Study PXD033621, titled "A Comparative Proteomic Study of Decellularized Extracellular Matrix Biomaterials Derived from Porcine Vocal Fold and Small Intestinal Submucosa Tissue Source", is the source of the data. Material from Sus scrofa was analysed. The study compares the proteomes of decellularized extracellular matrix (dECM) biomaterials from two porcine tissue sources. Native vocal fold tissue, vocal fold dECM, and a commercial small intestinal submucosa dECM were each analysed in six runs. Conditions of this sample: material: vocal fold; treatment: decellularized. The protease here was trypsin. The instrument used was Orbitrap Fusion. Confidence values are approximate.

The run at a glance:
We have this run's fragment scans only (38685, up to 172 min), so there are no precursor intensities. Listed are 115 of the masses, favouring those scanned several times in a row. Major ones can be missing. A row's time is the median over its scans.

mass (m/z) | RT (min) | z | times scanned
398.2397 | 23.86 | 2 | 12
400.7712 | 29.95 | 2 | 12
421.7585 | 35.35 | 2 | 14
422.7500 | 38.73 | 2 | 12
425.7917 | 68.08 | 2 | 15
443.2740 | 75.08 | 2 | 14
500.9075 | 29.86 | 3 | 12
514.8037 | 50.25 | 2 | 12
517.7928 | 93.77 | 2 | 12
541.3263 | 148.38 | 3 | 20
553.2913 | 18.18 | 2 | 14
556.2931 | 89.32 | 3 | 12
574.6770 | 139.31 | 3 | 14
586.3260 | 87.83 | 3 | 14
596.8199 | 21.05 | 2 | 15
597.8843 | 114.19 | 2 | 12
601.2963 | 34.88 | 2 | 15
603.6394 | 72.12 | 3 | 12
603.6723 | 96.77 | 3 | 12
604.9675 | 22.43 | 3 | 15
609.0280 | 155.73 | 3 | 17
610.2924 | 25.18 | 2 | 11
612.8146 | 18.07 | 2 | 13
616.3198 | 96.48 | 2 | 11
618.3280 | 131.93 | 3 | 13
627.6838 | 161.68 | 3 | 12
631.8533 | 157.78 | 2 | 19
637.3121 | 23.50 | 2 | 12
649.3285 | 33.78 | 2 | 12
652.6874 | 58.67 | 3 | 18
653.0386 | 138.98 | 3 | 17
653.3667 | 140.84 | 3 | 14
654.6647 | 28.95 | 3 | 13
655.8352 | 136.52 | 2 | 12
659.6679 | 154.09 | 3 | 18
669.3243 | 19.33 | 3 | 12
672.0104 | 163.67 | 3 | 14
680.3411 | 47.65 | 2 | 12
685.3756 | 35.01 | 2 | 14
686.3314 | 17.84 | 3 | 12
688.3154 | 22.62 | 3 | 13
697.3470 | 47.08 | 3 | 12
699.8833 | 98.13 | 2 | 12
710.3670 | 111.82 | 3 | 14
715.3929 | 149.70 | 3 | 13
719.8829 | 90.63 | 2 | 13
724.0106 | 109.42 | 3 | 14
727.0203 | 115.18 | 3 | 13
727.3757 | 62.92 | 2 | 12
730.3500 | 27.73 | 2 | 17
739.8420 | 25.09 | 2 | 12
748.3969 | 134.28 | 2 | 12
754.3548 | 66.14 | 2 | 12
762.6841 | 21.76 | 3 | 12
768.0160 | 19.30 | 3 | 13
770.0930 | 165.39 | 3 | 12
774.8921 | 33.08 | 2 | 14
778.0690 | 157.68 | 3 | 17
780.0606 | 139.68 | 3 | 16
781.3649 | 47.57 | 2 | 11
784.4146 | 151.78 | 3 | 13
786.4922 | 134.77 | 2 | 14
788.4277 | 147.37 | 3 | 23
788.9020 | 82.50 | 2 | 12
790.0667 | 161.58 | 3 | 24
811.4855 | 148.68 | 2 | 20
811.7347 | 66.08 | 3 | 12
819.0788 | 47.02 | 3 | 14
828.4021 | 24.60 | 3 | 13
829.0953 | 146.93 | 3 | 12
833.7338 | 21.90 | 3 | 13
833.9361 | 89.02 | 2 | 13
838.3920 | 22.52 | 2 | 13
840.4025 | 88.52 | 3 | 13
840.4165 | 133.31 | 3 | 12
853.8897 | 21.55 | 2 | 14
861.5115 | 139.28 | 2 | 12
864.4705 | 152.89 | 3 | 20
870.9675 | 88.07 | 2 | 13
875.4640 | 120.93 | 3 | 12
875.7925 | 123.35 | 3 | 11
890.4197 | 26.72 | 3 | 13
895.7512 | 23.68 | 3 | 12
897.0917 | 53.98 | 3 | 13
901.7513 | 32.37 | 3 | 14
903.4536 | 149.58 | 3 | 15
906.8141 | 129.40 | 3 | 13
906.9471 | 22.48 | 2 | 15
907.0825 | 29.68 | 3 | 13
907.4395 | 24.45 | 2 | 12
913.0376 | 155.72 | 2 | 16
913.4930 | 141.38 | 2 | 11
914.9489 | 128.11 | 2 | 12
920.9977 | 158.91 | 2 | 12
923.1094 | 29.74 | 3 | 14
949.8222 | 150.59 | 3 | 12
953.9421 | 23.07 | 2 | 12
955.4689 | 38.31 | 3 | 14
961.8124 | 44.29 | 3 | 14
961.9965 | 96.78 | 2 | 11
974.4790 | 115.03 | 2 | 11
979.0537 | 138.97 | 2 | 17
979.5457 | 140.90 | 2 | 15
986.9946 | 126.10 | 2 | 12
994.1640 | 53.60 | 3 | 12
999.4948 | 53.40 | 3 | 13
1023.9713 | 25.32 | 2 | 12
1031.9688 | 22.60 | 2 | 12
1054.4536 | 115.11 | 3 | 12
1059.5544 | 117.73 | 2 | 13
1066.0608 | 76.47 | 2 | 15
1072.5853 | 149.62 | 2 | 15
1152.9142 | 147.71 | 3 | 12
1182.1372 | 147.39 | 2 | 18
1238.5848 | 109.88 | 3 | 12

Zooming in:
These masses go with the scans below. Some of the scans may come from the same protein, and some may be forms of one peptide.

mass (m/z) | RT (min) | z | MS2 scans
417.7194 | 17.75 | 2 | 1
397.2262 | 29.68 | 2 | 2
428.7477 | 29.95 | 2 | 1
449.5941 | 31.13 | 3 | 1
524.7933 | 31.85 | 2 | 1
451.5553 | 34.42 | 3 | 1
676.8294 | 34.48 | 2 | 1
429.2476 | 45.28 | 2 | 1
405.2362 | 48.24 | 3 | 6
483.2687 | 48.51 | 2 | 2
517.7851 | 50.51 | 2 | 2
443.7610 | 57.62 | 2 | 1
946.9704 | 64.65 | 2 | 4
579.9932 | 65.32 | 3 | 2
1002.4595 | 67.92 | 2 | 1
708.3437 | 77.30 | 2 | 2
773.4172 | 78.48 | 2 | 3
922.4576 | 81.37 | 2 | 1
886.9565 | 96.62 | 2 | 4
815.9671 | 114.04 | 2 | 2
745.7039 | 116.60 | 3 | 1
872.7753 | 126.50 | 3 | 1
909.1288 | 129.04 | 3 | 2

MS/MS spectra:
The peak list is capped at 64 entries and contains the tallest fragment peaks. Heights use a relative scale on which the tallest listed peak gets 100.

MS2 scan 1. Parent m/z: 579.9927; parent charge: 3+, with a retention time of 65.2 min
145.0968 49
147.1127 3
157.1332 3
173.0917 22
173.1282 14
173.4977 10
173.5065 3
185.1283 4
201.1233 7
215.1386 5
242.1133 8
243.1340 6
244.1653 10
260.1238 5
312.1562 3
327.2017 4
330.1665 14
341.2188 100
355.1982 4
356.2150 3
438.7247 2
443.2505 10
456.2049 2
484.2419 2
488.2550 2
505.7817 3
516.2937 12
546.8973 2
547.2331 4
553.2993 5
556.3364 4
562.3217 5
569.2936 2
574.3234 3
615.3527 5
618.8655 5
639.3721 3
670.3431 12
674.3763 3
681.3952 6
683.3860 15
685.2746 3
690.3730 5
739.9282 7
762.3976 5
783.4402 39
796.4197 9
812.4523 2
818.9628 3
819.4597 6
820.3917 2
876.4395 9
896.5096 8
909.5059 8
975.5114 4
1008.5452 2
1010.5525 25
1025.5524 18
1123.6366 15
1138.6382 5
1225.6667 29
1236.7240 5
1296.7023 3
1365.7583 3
What each peak is: {"y1 +K": 147.1127, "y2 +P": 244.1653, "y3 +P": 341.2188, "y5 +PD": 553.2993, "y6 +K": 681.3952, "y7 +D": 796.4197, "y8 +L": 909.5059, "y9 +T": 1010.5525, "y9(2+)": 505.7817, "y10 +I": 1123.6366, "y10(2+)": 562.3217, "y11 +I": 1236.7240, "y11(2+)": 618.8655, "y12 +E": 1365.7583, "y12(2+)": 683.3860, "y13(2+) +I": 739.9282, "y14(2+) +S": 783.4402, "y15(2+) +A": 818.9628, "b2 +TA": 173.0917, "b3 +S": 260.1238, "y12-18(2+)": 674.3763, "b3-18": 242.1133, "b4-18": 355.1982, "b5-18": 484.2419, "b13-18(2+)": 690.3730, "a2": 145.0968, "precursor-17(3+)": 574.3234, "int SI-28": 173.1282, "int SI": 201.1233, "int IT": 215.1386, "int IE": 243.1340, "int SIE-18": 312.1562, "int SIE": 330.1665, "int SIEI": 443.2505, "y15(2+) M+1": 819.4597}
Top hit: TASIEIITLDKPDPPK
Match probability: 99%
Protein: Titin (A0A480SN35)

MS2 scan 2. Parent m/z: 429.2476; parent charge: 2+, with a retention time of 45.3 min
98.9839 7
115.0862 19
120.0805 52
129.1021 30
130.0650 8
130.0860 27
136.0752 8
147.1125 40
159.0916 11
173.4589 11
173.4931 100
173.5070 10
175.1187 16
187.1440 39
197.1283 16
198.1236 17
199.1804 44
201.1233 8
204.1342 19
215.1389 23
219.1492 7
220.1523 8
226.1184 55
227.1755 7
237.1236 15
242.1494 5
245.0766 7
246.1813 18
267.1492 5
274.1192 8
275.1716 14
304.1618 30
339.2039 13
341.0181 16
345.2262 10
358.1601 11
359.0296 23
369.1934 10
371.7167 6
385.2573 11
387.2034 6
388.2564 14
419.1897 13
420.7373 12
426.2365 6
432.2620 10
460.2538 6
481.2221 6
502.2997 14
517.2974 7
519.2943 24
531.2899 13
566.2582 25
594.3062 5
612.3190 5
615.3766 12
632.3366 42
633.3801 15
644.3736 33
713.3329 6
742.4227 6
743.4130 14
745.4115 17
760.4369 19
What each peak is: {"y1 +K": 147.1125, "y2 +V": 246.1813, "y3 +W": 432.2620, "y4 +S": 519.2943, "y6 +QI": 760.4369, "b2 +PQ": 226.1184, "b3 +I": 339.2039, "b4 +S": 426.2365, "b5 +W": 612.3190, "y1-18": 129.1021, "y1-17": 130.0860, "y6-18": 742.4227, "y6-17": 743.4130, "y6-18(2+)": 371.7167, "b5-18": 594.3062, "a2": 198.1236, "precursor-17(2+)": 420.7373, "int ISW-18": 369.1934, "int ISW": 387.2034, "imm(W)": 159.0916}
Top hit: PQISWVK
Match probability: 99%
Protein: Titin (A0A480SN35)

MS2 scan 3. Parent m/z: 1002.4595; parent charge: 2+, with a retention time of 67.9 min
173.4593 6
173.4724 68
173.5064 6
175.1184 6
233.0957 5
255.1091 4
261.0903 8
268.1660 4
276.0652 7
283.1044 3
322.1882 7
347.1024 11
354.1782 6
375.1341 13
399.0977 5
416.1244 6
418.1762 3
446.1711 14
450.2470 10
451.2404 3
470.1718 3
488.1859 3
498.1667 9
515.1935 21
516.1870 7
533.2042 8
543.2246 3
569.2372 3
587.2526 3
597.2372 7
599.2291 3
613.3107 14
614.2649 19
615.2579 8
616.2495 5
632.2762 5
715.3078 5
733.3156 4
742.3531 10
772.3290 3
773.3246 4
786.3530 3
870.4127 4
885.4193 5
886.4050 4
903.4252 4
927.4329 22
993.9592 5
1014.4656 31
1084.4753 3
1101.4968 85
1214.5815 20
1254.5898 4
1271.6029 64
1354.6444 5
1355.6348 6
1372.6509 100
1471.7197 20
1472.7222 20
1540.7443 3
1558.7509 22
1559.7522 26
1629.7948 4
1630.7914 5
What each peak is: {"y1 +R": 175.1184, "y2 +F": 322.1882, "y3 +Q": 450.2470, "y4 +Y": 613.3107, "y5 +E": 742.3531, "y6 +Q": 870.4127, "y7 +G": 927.4329, "y8 +S": 1014.4656, "y9 +S": 1101.4968, "y10 +L": 1214.5815, "y11 +G": 1271.6029, "y12 +T": 1372.6509, "y13 +V": 1471.7197, "y14 +S": 1558.7509, "y15 +A": 1629.7948, "b2 +VC[+58.0055]": 261.0903, "b3 +N": 375.1341, "b4 +A": 446.1711, "b5 +S": 533.2042, "b6 +V": 632.2762, "b7 +T": 733.3156, "b9 +GL": 903.4252, "y9-17": 1084.4753, "y12-18": 1354.6444, "y12-17": 1355.6348, "y14-18": 1540.7443, "b5-18": 515.1935, "b6-18": 614.2649, "b7-18": 715.3078, "b8-18": 772.3290, "b9-18": 885.4193, "b9-17": 886.4050, "a2": 233.0957, "a4": 418.1762, "int C[+58.0055]N": 276.0652, "int C[+58.0055]NA": 347.1024, "y13 M+1": 1472.7222, "y14 M+1": 1559.7522, "y15 M+1": 1630.7914}
Top hit: VC[+58.0055]NASVTGLSSGQEYQFR
Match probability: 99%
Protein: Titin (A0A480SN35)

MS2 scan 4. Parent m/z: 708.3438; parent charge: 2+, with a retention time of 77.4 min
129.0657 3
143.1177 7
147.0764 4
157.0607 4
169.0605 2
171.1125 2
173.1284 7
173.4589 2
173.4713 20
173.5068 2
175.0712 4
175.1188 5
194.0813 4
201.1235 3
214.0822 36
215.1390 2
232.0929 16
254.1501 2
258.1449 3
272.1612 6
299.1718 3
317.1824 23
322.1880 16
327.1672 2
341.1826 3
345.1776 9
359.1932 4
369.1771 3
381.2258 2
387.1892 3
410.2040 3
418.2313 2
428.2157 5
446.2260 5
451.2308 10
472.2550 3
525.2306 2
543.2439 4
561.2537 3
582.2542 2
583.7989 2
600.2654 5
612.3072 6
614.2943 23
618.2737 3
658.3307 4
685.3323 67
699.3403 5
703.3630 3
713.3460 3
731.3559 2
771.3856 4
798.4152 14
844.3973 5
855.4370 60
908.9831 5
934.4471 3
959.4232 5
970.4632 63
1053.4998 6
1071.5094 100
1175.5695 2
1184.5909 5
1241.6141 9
What each peak is: {"y1 +R": 175.1188, "y2 +F": 322.1880, "y3 +E": 451.2308, "y4 +Y": 614.2943, "y5 +A": 685.3323, "y6 +I": 798.4152, "y7 +G": 855.4370, "y8 +D": 970.4632, "y9 +T": 1071.5094, "y10 +L": 1184.5909, "y11 +G": 1241.6141, "b2 +SS": 175.0712, "b3 +G": 232.0929, "b4 +L": 345.1776, "b5 +T": 446.2260, "b6 +D": 561.2537, "b7 +G": 618.2737, "b8 +I": 731.3559, "y9-18": 1053.4998, "y10-18(2+)": 583.7989, "y11-18(2+)": 612.3072, "b2-18": 157.0607, "b3-18": 214.0822, "b4-18": 327.1672, "b6-18": 543.2439, "b7-18": 600.2654, "b8-18": 713.3460, "a2": 147.0764, "a4": 317.1824, "a5": 418.2313, "a8": 703.3630, "precursor-18(2+)": 699.3403, "int GL-28": 143.1177, "int GL": 171.1125, "int LT": 215.1390, "int GLT-18": 254.1501, "int SGL": 258.1449, "int GLT": 272.1612, "int SGLT": 359.1932, "int GLTD": 387.1892}
Top hit: SSGLTDGIAYEFR
Match probability: 99%
Protein: Titin (A0A480SN35)

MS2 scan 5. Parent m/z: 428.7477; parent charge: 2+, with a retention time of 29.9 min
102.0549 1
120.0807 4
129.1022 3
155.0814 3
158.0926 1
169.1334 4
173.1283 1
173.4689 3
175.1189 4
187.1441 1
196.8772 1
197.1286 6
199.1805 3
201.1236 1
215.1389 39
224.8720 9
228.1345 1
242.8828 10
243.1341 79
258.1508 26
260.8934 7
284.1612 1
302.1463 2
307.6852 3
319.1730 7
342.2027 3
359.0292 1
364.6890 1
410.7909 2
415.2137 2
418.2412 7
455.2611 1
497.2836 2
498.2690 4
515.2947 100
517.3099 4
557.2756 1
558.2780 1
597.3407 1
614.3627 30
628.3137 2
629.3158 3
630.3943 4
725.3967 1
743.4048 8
What each peak is: {"y1 +R": 175.1189, "y3 +SG": 319.1730, "y4 +V": 418.2412, "y5 +P": 515.2947, "y5(2+)": 258.1508, "y6 +V": 614.3627, "y6(2+)": 307.6852, "y7 +E": 743.4048, "b2 +IE": 243.1341, "b3 +V": 342.2027, "y1-17": 158.0926, "y3-17": 302.1463, "y5-18": 497.2836, "y5-17": 498.2690, "y6-17": 597.3407, "y7-18": 725.3967, "a2": 215.1389, "int VP-28": 169.1334, "int VP": 197.1286, "int PVS": 284.1612, "imm(E)": 102.0549}
Top hit: IEVPVSGR
Match probability: 99%
Protein: Titin (A0A480SN35)

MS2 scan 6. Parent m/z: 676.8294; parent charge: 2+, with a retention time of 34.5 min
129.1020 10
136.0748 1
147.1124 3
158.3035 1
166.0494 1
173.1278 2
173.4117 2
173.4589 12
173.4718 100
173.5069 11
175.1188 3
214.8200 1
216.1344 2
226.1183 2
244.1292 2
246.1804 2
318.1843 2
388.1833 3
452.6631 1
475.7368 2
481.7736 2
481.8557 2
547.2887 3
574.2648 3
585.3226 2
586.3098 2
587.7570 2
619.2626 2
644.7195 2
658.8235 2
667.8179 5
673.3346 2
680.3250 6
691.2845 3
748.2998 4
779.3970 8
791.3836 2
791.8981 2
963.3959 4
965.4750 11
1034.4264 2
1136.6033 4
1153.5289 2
What each peak is: {"y1 +K": 147.1124, "y2 +V": 246.1804, "y6": 680.3250, "y7 +V": 779.3970, "y8 +W": 965.4750, "y9(2+) +K": 547.2887, "b4": 388.1833, "b5 +W": 574.2648, "b6 +V": 673.3346, "y1-18": 129.1020, "precursor-18(2+)": 667.8179}
Top hit: GSDKWVTC[+58.0055]ATVK
Match probability: 99%
Protein: Titin (A0A480SN35)

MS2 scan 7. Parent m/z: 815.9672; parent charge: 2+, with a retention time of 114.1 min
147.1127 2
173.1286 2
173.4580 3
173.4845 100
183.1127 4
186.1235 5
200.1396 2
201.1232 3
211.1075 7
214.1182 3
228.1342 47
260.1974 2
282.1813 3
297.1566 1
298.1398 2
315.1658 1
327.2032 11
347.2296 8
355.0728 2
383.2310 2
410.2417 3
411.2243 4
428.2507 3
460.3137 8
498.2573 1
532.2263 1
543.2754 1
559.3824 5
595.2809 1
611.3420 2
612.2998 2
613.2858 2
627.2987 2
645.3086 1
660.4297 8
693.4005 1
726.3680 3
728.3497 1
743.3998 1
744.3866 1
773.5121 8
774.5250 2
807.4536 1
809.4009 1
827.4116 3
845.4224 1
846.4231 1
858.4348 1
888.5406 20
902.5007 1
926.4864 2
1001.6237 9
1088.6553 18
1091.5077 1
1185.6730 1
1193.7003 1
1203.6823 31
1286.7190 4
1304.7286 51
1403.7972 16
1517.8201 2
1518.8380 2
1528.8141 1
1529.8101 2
What each peak is: {"y1 +K": 147.1127, "y2 +I": 260.1974, "y3 +S": 347.2296, "y4 +L": 460.3137, "y5 +V": 559.3824, "y6 +T": 660.4297, "y7 +L": 773.5121, "y8 +D": 888.5406, "y9 +L": 1001.6237, "y10 +S": 1088.6553, "y11 +D": 1203.6823, "y12 +T": 1304.7286, "y13 +V": 1403.7972, "b2 +IN": 228.1342, "b3 +V": 327.2032, "b4 +T": 428.2507, "b5 +D": 543.2754, "b7 +SL": 743.3998, "y11-18": 1185.6730, "y12-18": 1286.7190, "y13-18(2+)": 693.4005, "b2-17": 211.1075, "b4-18": 410.2417, "b4-17": 411.2243, "b6-18": 612.2998, "b6-17": 613.2858, "b7-17": 726.3680, "a2": 200.1396, "precursor-17(2+)": 807.4536, "int VT-28": 173.1286, "int VT-18": 183.1127, "int NV-28": 186.1235, "int VT": 201.1232, "int NV": 214.1182, "int NVT-18": 297.1566, "int NVT": 315.1658}
Top hit: INVTDSLDLTVLSIK
Match probability: 99%
Protein: Titin (A0A480SN35)

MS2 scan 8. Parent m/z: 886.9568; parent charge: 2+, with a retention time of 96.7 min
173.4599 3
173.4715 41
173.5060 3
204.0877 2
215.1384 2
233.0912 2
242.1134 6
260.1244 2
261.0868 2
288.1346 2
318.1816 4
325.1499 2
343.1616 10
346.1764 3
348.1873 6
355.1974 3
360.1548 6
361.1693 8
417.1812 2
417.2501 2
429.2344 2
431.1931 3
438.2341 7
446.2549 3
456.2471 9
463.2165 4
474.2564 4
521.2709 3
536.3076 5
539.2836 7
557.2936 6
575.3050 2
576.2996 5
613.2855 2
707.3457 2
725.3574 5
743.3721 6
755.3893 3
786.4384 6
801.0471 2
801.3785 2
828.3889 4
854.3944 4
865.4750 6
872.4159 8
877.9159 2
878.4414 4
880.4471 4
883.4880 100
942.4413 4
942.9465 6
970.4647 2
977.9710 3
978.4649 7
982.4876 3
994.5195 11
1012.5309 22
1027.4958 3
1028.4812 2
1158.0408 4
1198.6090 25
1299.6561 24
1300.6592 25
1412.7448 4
What each peak is: {"y4": 348.1873, "y5 +D": 463.2165, "y6 +L": 576.2996, "y8 +PL": 786.4384, "y9 +P": 883.4880, "y10 +E": 1012.5309, "y11 +W": 1198.6090, "y12 +T": 1299.6561, "y13 +L": 1412.7448, "b3 +TSA": 260.1244, "b4 +T": 361.1693, "b5 +L": 474.2564, "b6 +T": 575.3050, "y9-18": 865.4750, "y10-18": 994.5195, "b3-18": 242.1134, "b4-18": 343.1616, "b5-18": 456.2471, "b6-18": 557.2936, "b7-18": 743.3721, "b8-18": 872.4159, "precursor-17(2+)": 878.4414, "int TL": 215.1384, "int TW": 288.1346, "int PPLLD": 536.3076, "y12 M+1": 1300.6592}
Top hit: TSATLTWEPPLLDGGSK
Match probability: 99%
Protein: Titin (A0A480SN35)

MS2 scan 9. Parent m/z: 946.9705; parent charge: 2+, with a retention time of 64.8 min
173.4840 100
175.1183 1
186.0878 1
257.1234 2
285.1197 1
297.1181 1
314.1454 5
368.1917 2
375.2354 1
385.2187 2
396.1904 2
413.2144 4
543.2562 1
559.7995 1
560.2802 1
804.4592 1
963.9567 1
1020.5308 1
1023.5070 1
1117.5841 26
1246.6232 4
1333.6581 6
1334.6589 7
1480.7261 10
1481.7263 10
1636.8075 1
What each peak is: {"y1 +R": 175.1183, "y3 +TV": 375.2354, "y8": 804.4592, "y10 +SE": 1020.5308, "y11 +P": 1117.5841, "y12 +E": 1246.6232, "y13 +S": 1333.6581, "y14 +F": 1480.7261, "y16 +GV": 1636.8075, "b2 +NA": 186.0878, "b3 +A": 257.1234, "b4 +G": 314.1454, "b5 +V": 413.2144, "b6 +F": 560.2802, "b4-17": 297.1181, "b5-17": 396.1904, "b6-17": 543.2562, "a5": 385.2187, "y13 M+1": 1334.6589, "y14 M+1": 1481.7263}
Top hit: NAAGVFSEPSESTGAITVR
Match probability: 99%
Protein: Titin (A0A480SN35)

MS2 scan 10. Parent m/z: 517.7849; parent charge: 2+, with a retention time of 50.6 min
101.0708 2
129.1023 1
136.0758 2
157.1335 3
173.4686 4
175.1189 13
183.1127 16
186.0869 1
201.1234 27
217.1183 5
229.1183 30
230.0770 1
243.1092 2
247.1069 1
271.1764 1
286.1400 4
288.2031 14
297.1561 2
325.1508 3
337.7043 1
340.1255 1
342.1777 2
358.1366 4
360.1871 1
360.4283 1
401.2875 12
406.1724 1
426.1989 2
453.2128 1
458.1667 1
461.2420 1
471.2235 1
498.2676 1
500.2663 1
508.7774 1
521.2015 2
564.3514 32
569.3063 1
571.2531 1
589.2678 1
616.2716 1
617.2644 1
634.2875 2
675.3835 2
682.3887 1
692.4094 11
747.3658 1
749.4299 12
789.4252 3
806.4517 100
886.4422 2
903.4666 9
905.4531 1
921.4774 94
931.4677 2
What each peak is: {"y1 +R": 175.1189, "y2 +L": 288.2031, "y3 +I": 401.2875, "y4 +Y": 564.3514, "y5 +Q": 692.4094, "y6 +G": 749.4299, "y7 +G": 806.4517, "y8 +D": 921.4774, "y8(2+)": 461.2420, "b2 +ID": 229.1183, "b3 +G": 286.1400, "b5 +GQ": 471.2235, "b6 +Y": 634.2875, "b7 +I": 747.3658, "y2-17": 271.1764, "y5-17": 675.3835, "y7-17": 789.4252, "y8-18": 903.4666, "b4-18": 325.1508, "b5-18": 453.2128, "b6-18": 616.2716, "a2": 201.1234, "precursor-18(2+)": 508.7774, "int GQ": 186.0869, "int DGG": 230.0770, "int GGQ": 243.1092, "int DGGQ": 358.1366, "int GGQY": 406.1724, "imm(Q)": 101.0708, "imm(Y)": 136.0758}
Top hit: IDGGQYILR
Match probability: 99%
Protein: Titin (A0A480SN35)

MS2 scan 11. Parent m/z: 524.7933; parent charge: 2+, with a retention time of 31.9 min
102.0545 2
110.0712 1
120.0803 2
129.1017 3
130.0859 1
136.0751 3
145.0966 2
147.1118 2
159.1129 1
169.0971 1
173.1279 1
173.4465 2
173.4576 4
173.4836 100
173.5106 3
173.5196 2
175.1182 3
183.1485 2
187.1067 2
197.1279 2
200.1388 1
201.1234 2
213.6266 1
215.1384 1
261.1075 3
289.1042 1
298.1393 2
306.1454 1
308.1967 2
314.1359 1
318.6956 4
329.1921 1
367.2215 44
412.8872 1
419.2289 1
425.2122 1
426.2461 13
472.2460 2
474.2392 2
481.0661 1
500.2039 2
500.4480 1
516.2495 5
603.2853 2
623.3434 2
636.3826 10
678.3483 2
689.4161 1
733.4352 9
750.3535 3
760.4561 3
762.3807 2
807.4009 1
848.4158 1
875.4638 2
What each peak is: {"y1 +R": 175.1182, "y3 +PG": 329.1921, "y4 +P": 426.2461, "y6 +PL": 636.3826, "y6(2+)": 318.6956, "y7 +P": 733.4352, "y7(2+)": 367.2215, "b2 +VS": 187.1067, "b6": 623.3434, "b2-18": 169.0971, "b3-18": 298.1393, "a2": 159.1129, "int PPL": 308.1967, "int SEP": 314.1359, "imm(E)": 102.0545}
Top hit: VSEPPLPPGR
Match probability: 99%
Protein: Titin (A0A480SN35)

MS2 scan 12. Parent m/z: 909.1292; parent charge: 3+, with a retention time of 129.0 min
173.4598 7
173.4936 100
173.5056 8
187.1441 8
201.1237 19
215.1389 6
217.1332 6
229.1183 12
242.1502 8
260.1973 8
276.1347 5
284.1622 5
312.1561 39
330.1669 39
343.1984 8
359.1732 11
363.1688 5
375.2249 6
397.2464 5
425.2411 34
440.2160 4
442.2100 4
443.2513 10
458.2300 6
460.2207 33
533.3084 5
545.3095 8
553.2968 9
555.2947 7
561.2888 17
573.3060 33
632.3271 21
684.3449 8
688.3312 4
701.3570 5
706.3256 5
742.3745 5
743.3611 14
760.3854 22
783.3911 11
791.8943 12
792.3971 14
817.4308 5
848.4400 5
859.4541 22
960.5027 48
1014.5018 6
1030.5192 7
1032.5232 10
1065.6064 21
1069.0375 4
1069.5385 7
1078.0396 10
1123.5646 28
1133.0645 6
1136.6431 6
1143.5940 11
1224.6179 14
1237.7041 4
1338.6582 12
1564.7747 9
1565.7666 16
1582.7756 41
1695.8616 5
What each peak is: {"y2 +LK": 260.1973, "y3 +D": 375.2249, "y5 +GE": 561.2888, "y6 +A": 632.3271, "y7 +Q": 760.3854, "y8 +V": 859.4541, "y9 +T": 960.5027, "y10 +Y": 1123.5646, "y11 +T": 1224.6179, "y12 +N": 1338.6582, "y13(2+) +F": 743.3611, "y14 +P": 1582.7756, "y14(2+)": 791.8943, "y15 +L": 1695.8616, "y15(2+)": 848.4400, "y19(2+)": 1078.0396, "b2 +DL": 229.1183, "b3 +T": 330.1669, "b4 +I": 443.2513, "b9": 1030.5192, "y7-18": 742.3745, "y14-18": 1564.7747, "y19-18(2+)": 1069.0375, "y20-18(2+)": 1133.0645, "b3-18": 312.1561, "b4-18": 425.2411, "b5-18": 553.2968, "a2": 201.1237, "int LT-28": 187.1441, "int LT": 215.1389, "int IQ": 242.1502, "int FQ": 276.1347, "int TIQ": 343.1984, "int PFN": 359.1732, "int SFQ": 363.1688, "int QPSF": 460.2207, "int PSFQL": 573.3060, "y14(2+) M+1": 792.3971, "y19-18(2+) M+1": 1069.5385, "y14-18 M+1": 1565.7666}
Top hit: DLTIQPSFQLPFNTYTVQAGEDLK
Match probability: 99%
Protein: Titin (A0A480SN35)

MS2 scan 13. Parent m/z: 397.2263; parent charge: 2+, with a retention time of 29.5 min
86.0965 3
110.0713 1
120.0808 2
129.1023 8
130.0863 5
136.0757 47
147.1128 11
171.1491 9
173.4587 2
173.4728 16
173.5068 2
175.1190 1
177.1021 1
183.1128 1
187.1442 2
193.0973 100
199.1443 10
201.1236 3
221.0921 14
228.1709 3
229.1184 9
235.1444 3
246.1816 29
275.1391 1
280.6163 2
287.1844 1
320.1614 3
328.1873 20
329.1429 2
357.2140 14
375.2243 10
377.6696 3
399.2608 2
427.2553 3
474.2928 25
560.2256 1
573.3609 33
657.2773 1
What each peak is: {"y1 +K": 147.1128, "y2 +V": 246.1816, "y3 +E": 375.2243, "y4 +V": 474.2928, "y5 +V": 573.3609, "y5(2+)": 287.1844, "b2 +GY": 221.0921, "b3 +V": 320.1614, "y1-18": 129.1023, "y1-17": 130.0863, "y2-18": 228.1709, "y3-18": 357.2140, "a2": 193.0973, "int VV-28": 171.1491, "int VV": 199.1443, "int VE-28": 201.1236, "int VE": 229.1184, "int VVE": 328.1873, "int VVEV": 427.2553, "imm(Y)": 136.0757}
Top hit: GYVVEVK
Match probability: 98%
Protein: Titin (A0A480SN35)

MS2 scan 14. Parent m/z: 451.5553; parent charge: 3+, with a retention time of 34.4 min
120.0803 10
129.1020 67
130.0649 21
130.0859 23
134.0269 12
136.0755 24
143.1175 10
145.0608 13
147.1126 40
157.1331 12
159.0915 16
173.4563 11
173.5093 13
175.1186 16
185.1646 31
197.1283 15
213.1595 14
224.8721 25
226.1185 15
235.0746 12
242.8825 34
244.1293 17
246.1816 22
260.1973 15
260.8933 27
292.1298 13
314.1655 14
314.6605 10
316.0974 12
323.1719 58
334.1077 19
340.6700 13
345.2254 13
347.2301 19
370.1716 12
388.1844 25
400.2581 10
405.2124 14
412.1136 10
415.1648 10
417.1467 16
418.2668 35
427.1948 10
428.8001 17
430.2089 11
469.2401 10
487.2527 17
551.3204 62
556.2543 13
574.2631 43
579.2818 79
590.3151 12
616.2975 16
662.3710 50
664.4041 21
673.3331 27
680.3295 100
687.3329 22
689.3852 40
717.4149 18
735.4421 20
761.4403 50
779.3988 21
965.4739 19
Same neutral mass as scan 6, at another charge and at about the same time. Shared peaks include that scan's b4, b5, b6, y1, y2, y6, y7 and y8.
What each peak is: {"y1 +K": 147.1126, "y2 +V": 246.1816, "y3 +T": 347.2301, "y4 +A": 418.2668, "y5 +C[+58.0055]": 579.2818, "y6 +T": 680.3295, "y6(2+)": 340.6700, "y7 +V": 779.3988, "y8 +W": 965.4739, "b2 +GS": 145.0608, "b4 +DK": 388.1844, "b5 +W": 574.2631, "b6 +V": 673.3331, "y1-18": 129.1020, "y1-17": 130.0859, "y4-18": 400.2581, "b4-18": 370.1716, "b5-18": 556.2543, "int TC[+58.0055]A-18": 316.0974, "int TC[+58.0055]A": 334.1077, "int DKW": 430.2089, "imm(W)": 159.0915}
Top hit: GSDKWVTC[+58.0055]ATVK
Match probability: 99%
Protein: Titin (A0A480SN35)
Looks chimeric with: SKAEAEALYQIK/3 at m/z 450.91, with y2 260.1973, b5 487.2527, y4 551.3204, b6 616.2975, y5 664.4041, b7 687.3329, y6 735.4421

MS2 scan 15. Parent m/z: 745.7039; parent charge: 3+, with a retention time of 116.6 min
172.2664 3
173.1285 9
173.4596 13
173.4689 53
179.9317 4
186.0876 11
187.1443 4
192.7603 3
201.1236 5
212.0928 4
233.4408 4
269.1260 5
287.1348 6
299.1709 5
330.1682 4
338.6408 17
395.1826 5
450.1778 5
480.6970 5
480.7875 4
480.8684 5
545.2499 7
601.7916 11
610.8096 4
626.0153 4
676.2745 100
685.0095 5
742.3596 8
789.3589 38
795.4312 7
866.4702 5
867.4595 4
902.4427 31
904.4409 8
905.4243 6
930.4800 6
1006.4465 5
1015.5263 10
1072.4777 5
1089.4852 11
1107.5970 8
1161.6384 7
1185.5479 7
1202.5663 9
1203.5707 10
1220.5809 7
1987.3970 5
What each peak is: {"y3 +C[+58.0055]NR": 450.1778, "y5 +PE": 676.2745, "y5(2+)": 338.6408, "y6 +I": 789.3589, "y6(2+)": 395.1826, "y7 +I": 902.4427, "y8 +L": 1015.5263, "b2 +AN": 186.0876, "b3 +I": 299.1709, "b9": 1006.4465, "b11 +TL": 1220.5809, "b10-18": 1089.4852, "b11-18": 1202.5663, "b11-18 M+1": 1203.5707}
Top hit: ANIENTESFTLLIIPEC[+58.0055]NR
Match probability: 99%
Protein: Titin (A0A480SN35)

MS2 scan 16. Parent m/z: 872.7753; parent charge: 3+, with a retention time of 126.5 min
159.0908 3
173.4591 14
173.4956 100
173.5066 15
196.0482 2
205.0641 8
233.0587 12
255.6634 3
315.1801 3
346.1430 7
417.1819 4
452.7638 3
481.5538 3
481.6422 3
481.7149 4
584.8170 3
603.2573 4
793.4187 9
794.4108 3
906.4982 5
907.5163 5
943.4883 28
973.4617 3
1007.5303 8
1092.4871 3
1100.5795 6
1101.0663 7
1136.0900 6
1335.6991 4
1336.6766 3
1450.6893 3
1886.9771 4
What each peak is: {"y6": 793.4187, "y7 +I": 906.4982, "y12": 1335.6991, "y13 +D": 1450.6893, "y17(2+)": 943.4883, "y18(2+) +K": 1007.5303, "y19(2+) +W": 1100.5795, "y20(2+) +A": 1136.0900, "b2 +C[+58.0055]A": 233.0587, "b3 +L": 346.1430, "b4 +A": 417.1819, "b5 +W": 603.2573, "a2": 205.0641, "imm(W)": 159.0908}
Top hit: C[+58.0055]ALAWKPPLQDGGSDIINYIVER
Match probability: 90%
Protein: Titin (A0A480SN35)

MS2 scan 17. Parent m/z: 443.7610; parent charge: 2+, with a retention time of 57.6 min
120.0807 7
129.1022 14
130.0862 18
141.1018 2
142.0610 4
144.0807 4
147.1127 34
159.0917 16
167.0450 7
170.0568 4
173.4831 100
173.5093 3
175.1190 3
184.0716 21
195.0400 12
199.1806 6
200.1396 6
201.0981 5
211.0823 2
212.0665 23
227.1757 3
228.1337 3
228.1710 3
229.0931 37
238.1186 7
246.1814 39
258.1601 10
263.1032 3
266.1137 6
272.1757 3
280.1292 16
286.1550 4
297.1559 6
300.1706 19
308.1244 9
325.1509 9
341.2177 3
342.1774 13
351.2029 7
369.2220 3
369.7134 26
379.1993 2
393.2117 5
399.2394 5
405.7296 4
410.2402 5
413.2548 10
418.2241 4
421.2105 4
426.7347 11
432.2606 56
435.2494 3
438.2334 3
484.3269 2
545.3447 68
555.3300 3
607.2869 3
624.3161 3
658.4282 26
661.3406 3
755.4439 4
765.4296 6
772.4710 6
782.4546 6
What each peak is: {"y1 +K": 147.1127, "y2 +V": 246.1814, "y3 +W": 432.2606, "y4 +L": 545.3447, "y5 +I": 658.4282, "y6 +N": 772.4710, "b2 +NN": 229.0931, "b3 +I": 342.1774, "y1-18": 129.1022, "y1-17": 130.0862, "y2-18": 228.1710, "y6-17": 755.4439, "b2-18": 211.0823, "b2-17": 212.0665, "b3-17": 325.1509, "b4-17": 438.2334, "b5-17": 624.3161, "a2": 201.0981, "precursor-17(2+)": 435.2494, "int IL-28": 199.1806, "int NI-28": 200.1396, "int IL": 227.1757, "int NI": 228.1337, "int WV-28": 258.1601, "int LW-28": 272.1757, "int WV": 286.1550, "int LW": 300.1706, "int NIL": 341.2177, "int LWV": 399.2394, "int ILW": 413.2548, "imm(W)": 159.0917}
Top hit: NNILWVK
Match probability: 99%
Protein: Titin (A0A480SN35)

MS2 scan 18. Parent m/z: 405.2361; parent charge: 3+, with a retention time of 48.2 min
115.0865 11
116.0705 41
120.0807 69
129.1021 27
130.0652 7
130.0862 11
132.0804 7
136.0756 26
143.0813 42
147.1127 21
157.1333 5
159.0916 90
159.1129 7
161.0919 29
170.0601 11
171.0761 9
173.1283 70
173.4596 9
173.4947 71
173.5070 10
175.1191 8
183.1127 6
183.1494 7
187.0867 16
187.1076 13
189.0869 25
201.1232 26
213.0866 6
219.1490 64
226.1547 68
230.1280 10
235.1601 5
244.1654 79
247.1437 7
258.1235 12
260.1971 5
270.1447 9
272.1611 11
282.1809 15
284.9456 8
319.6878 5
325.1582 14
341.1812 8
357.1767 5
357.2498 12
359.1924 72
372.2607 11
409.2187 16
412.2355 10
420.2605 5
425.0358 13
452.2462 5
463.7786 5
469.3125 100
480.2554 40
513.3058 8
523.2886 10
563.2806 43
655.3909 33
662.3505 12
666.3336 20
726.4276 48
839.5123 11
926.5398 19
What each peak is: {"y1 +K": 147.1127, "y2 +P": 244.1654, "y3 +K": 372.2607, "y4 +P": 469.3125, "y4(2+)": 235.1601, "y5 +W": 655.3909, "y6 +A": 726.4276, "y7 +L": 839.5123, "y7(2+)": 420.2605, "y8 +S": 926.5398, "y8(2+)": 463.7786, "y9(2+) +V": 513.3058, "b2 +ST": 189.0869, "y1-18": 129.1021, "y1-17": 130.0862, "y2-18": 226.1547, "y5-17(2+)": 319.6878, "b2-18": 171.0761, "b3-18": 270.1447, "b4-18": 357.1767, "a2": 161.0919, "int SLA": 272.1611, "int WPK": 412.2355, "imm(W)": 159.0916}
Top hit: STVSLAWPKPK
Match probability: 99%
Protein: Titin (A0A480SN35)

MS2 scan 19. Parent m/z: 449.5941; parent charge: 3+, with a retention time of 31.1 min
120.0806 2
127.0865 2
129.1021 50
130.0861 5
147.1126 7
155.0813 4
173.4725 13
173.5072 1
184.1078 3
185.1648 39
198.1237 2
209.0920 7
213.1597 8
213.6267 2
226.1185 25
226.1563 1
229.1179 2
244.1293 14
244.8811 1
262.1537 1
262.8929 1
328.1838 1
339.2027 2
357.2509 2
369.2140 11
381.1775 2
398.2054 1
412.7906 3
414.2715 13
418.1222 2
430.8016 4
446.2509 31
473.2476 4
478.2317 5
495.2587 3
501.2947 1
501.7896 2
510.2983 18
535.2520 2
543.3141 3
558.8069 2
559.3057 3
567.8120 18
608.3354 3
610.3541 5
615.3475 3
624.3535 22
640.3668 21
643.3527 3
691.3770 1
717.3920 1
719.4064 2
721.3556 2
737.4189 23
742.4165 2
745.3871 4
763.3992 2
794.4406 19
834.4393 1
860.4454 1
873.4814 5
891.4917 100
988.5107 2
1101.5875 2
What each peak is: {"y1 +K": 147.1126, "y3 +PL": 357.2509, "y4 +G": 414.2715, "y5 +E": 543.3141, "y6 +P": 640.3668, "y7 +P": 737.4189, "y7(2+)": 369.2140, "y8 +G": 794.4406, "y9 +P": 891.4917, "y9(2+)": 446.2509, "y10(2+) +K": 510.2983, "y11(2+) +D": 567.8120, "y12(2+) +L": 624.3535, "b2 +VL": 213.1597, "b3 +D": 328.1838, "b6 +KPG": 610.3541, "y1-18": 129.1021, "y1-17": 130.0861, "y7-18": 719.4064, "y9-18": 873.4814, "y10-18(2+)": 501.2947, "y10-17(2+)": 501.7896, "y11-18(2+)": 558.8069, "y12-18(2+)": 615.3475, "a2": 185.1648, "int PG-28": 127.0865, "int PG": 155.0813, "int KP": 226.1563, "int LD": 229.1179, "int DK": 244.1293, "int GPPE": 381.1775, "int DKPG": 398.2054, "int PGPPE": 478.2317, "int PGPPEG": 535.2520, "y11-18(2+) M+1": 559.3057}
Top hit: VLDKPGPPEGPLK
Match probability: 99%
Protein: Titin (A0A480SN35)

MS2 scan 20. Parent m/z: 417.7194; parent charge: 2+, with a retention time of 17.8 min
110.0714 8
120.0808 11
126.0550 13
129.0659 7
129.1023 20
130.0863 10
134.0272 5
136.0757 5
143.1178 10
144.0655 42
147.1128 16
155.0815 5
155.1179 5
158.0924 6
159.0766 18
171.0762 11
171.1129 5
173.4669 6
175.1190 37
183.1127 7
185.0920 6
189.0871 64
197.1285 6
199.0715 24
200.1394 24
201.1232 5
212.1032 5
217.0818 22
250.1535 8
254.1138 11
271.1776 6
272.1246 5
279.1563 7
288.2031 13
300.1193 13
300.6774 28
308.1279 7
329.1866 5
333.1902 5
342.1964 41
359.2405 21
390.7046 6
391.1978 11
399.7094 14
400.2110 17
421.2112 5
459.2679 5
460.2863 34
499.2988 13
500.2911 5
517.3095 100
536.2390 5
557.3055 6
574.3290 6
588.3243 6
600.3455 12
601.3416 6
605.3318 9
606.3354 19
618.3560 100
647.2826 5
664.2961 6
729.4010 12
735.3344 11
What each peak is: {"y1 +R": 175.1190, "y2 +L": 288.2031, "y3 +A": 359.2405, "y4 +T": 460.2863, "y5 +G": 517.3095, "y6 +T": 618.3560, "b2 +DT": 217.0818, "y1-17": 158.0924, "y2-17": 271.1776, "y5-18": 499.2988, "y5-18(2+)": 250.1535, "y6-18": 600.3455, "y6-18(2+)": 300.6774, "b2-18": 199.0715, "b3-18": 300.1193, "a2": 189.0871, "int TG": 159.0766}
Top hit: DTTGTALR
Match probability: 99%
Protein: Titin (A0A480SN35)

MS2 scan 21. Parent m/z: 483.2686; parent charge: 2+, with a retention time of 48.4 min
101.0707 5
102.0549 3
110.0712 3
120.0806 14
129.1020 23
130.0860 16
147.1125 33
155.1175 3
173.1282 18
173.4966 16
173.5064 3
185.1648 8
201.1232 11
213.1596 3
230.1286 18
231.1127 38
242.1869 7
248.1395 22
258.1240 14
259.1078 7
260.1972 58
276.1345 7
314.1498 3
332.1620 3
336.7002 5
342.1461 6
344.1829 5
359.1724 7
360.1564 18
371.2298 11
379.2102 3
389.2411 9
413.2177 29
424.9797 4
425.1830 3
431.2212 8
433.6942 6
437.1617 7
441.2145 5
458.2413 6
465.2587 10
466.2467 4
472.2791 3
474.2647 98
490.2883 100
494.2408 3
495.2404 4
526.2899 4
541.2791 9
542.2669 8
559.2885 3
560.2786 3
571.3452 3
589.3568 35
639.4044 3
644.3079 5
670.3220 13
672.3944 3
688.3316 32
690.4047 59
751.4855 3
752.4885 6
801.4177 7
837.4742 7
What each peak is: {"y1 +K": 147.1125, "y2 +L": 260.1972, "y3 +E": 389.2411, "y4 +T": 490.2883, "y5 +V": 589.3568, "y6 +T": 690.4047, "y7 +F": 837.4742, "b2 +QF": 276.1345, "y1-18": 129.1020, "y1-17": 130.0860, "y2-18": 242.1869, "y3-18": 371.2298, "y4-18": 472.2791, "y5-18": 571.3452, "y6-18": 672.3944, "y6-18(2+)": 336.7002, "b2-18": 258.1240, "b2-17": 259.1078, "b3-18": 359.1724, "b3-17": 360.1564, "b4-18": 458.2413, "b5-18": 559.2885, "b5-17": 560.2786, "b6-18": 688.3316, "b7-18": 801.4177, "a1": 101.0707, "a2": 248.1395, "precursor-18(2+)": 474.2647, "int TV-28": 173.1282, "int TV": 201.1232, "int TEL": 344.1829, "imm(E)": 102.0549, "imm(F)": 120.0806}
Top hit: QFTVTELK
Match probability: 99%
Protein: Titin (A0A480SN35)

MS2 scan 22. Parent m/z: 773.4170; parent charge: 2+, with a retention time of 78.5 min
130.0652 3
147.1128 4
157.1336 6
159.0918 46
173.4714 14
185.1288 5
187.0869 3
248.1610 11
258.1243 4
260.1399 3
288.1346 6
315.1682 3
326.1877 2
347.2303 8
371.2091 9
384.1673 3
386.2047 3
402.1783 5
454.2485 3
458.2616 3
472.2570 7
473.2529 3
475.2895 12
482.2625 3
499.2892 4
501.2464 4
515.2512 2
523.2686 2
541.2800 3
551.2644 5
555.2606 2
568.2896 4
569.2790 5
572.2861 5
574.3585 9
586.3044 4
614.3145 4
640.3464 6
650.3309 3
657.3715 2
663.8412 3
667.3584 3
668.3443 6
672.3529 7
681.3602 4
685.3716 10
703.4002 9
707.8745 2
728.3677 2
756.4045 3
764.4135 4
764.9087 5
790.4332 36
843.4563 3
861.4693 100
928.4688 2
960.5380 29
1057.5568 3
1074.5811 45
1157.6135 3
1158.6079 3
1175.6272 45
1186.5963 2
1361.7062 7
What each peak is: {"y1 +K": 147.1128, "y2 +T": 248.1610, "y3 +V": 347.2303, "y4 +Q": 475.2895, "y5 +V": 574.3585, "y6 +E": 703.4002, "y7 +S": 790.4332, "y8 +A": 861.4693, "y9 +V": 960.5380, "y10 +N": 1074.5811, "y11 +T": 1175.6272, "y12 +W": 1361.7062, "y12(2+)": 681.3602, "b2 +LA": 185.1288, "b3 +W": 371.2091, "b4 +T": 472.2570, "b5 +N": 586.3044, "b6 +V": 685.3716, "b7 +A": 756.4045, "y4-17": 458.2616, "y8-18": 843.4563, "y10-17": 1057.5568, "y11-18": 1157.6135, "y11-17": 1158.6079, "y12-18(2+)": 672.3529, "y13-18(2+)": 707.8745, "b4-18": 454.2485, "b5-18": 568.2896, "b5-17": 569.2790, "b6-18": 667.3584, "b6-17": 668.3443, "a2": 157.1336, "a6": 657.3715, "precursor-18(2+)": 764.4135, "precursor-17(2+)": 764.9087, "int AW": 258.1243, "int WT-28": 260.1399, "int WT": 288.1346, "int TNV": 315.1682, "int WTN-18": 384.1673, "int TNVA": 386.2047, "int WTN": 402.1783, "int WTNV": 501.2464, "imm(W)": 159.0918}
Top hit: LAWTNVASEVQVTK
Match probability: 99%
Protein: Titin (A0A480SN35)

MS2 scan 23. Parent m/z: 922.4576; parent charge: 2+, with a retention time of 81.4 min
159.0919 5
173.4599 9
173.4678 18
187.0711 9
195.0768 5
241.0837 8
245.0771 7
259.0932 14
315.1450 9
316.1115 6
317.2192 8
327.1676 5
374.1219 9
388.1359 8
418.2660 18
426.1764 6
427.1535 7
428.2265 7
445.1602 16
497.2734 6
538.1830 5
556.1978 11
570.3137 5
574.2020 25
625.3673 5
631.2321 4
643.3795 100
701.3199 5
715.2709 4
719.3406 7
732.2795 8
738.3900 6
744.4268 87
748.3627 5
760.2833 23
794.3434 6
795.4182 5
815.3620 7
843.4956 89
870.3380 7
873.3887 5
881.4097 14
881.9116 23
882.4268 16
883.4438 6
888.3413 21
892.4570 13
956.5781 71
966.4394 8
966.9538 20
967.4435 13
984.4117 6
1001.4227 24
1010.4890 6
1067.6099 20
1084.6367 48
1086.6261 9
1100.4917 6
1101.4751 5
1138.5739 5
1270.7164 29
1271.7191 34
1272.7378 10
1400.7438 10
What each peak is: {"y3 +GLK": 317.2192, "y4 +T": 418.2660, "y6 +PQ": 643.3795, "y7 +T": 744.4268, "y8 +V": 843.4956, "y9 +I": 956.5781, "y10 +Q": 1084.6367, "y11 +W": 1270.7164, "b2 +AD": 187.0711, "b3 +E": 316.1115, "b4 +E": 445.1602, "b5 +E": 574.2020, "b6 +W": 760.2833, "b7 +Q": 888.3413, "b8 +I": 1001.4227, "b9 +V": 1100.4917, "y6-18": 625.3673, "y10-17": 1067.6099, "int EE-18": 241.0837, "int DE": 245.0771, "int EE": 259.0932, "int WQ": 315.1450, "int TPQ": 327.1676, "int DEE": 374.1219, "int EEE": 388.1359, "int PQTGL": 497.2734, "imm(W)": 159.0919, "y11 M+1": 1271.7191}
Top hit: ADEEEWQIVTPQTGLK
Match probability: 99%
Protein: Titin (A0A480SN35)

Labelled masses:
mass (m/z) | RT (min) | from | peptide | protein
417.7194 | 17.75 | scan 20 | DTTGTALR | Titin (A0A480SN35)
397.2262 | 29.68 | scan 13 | GYVVEVK | Titin (A0A480SN35)
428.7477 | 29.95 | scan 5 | IEVPVSGR | Titin (A0A480SN35)
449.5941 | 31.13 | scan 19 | VLDKPGPPEGPLK | Titin (A0A480SN35)
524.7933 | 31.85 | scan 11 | VSEPPLPPGR | Titin (A0A480SN35)
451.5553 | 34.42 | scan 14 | GSDKWVTC[+58.0055]ATVK | Titin (A0A480SN35)
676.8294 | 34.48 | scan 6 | GSDKWVTC[+58.0055]ATVK | Titin (A0A480SN35)
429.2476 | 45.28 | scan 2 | PQISWVK | Titin (A0A480SN35)
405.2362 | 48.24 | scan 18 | STVSLAWPKPK | Titin (A0A480SN35)
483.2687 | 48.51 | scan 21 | QFTVTELK | Titin (A0A480SN35)
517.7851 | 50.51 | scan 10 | IDGGQYILR | Titin (A0A480SN35)
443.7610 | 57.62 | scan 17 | NNILWVK | Titin (A0A480SN35)
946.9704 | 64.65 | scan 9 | NAAGVFSEPSESTGAITVR | Titin (A0A480SN35)
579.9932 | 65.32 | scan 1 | TASIEIITLDKPDPPK | Titin (A0A480SN35)
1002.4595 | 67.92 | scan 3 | VC[+58.0055]NASVTGLSSGQEYQFR | Titin (A0A480SN35)
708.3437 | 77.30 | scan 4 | SSGLTDGIAYEFR | Titin (A0A480SN35)
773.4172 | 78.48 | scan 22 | LAWTNVASEVQVTK | Titin (A0A480SN35)
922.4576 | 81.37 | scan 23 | ADEEEWQIVTPQTGLK | Titin (A0A480SN35)
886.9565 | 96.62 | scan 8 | TSATLTWEPPLLDGGSK | Titin (A0A480SN35)
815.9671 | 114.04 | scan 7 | INVTDSLDLTVLSIK | Titin (A0A480SN35)
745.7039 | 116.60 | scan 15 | ANIENTESFTLLIIPEC[+58.0055]NR | Titin (A0A480SN35)
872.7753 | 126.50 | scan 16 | C[+58.0055]ALAWKPPLQDGGSDIINYIVER | Titin (A0A480SN35)
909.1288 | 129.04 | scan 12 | DLTIQPSFQLPFNTYTVQAGEDLK | Titin (A0A480SN35)

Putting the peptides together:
- Scans 1, 2, 3, 4, 5, 6, 7, 8, 9, 10, 11, 12, 13, 14, 15, 16, 17, 18, 19, 20, 21, 22 and 23: 22 peptides of Titin (A0A480SN35). These scans cover residues 15497-15504, 15596-15614, 15754-15764, 16095-16107, 16375-16388, 16741-16757, 16866-16877, 17158-17164, 17292-17310, 17429-17451, 18024-18031, 18051-18065, 18087-18102, 18466-18474, 18736-18751, 19042-19059, 19082-19105, 19116-19122, 19573-19585, 19811-19817, 19837-19844 and 20067-20076 of its 28113 residues.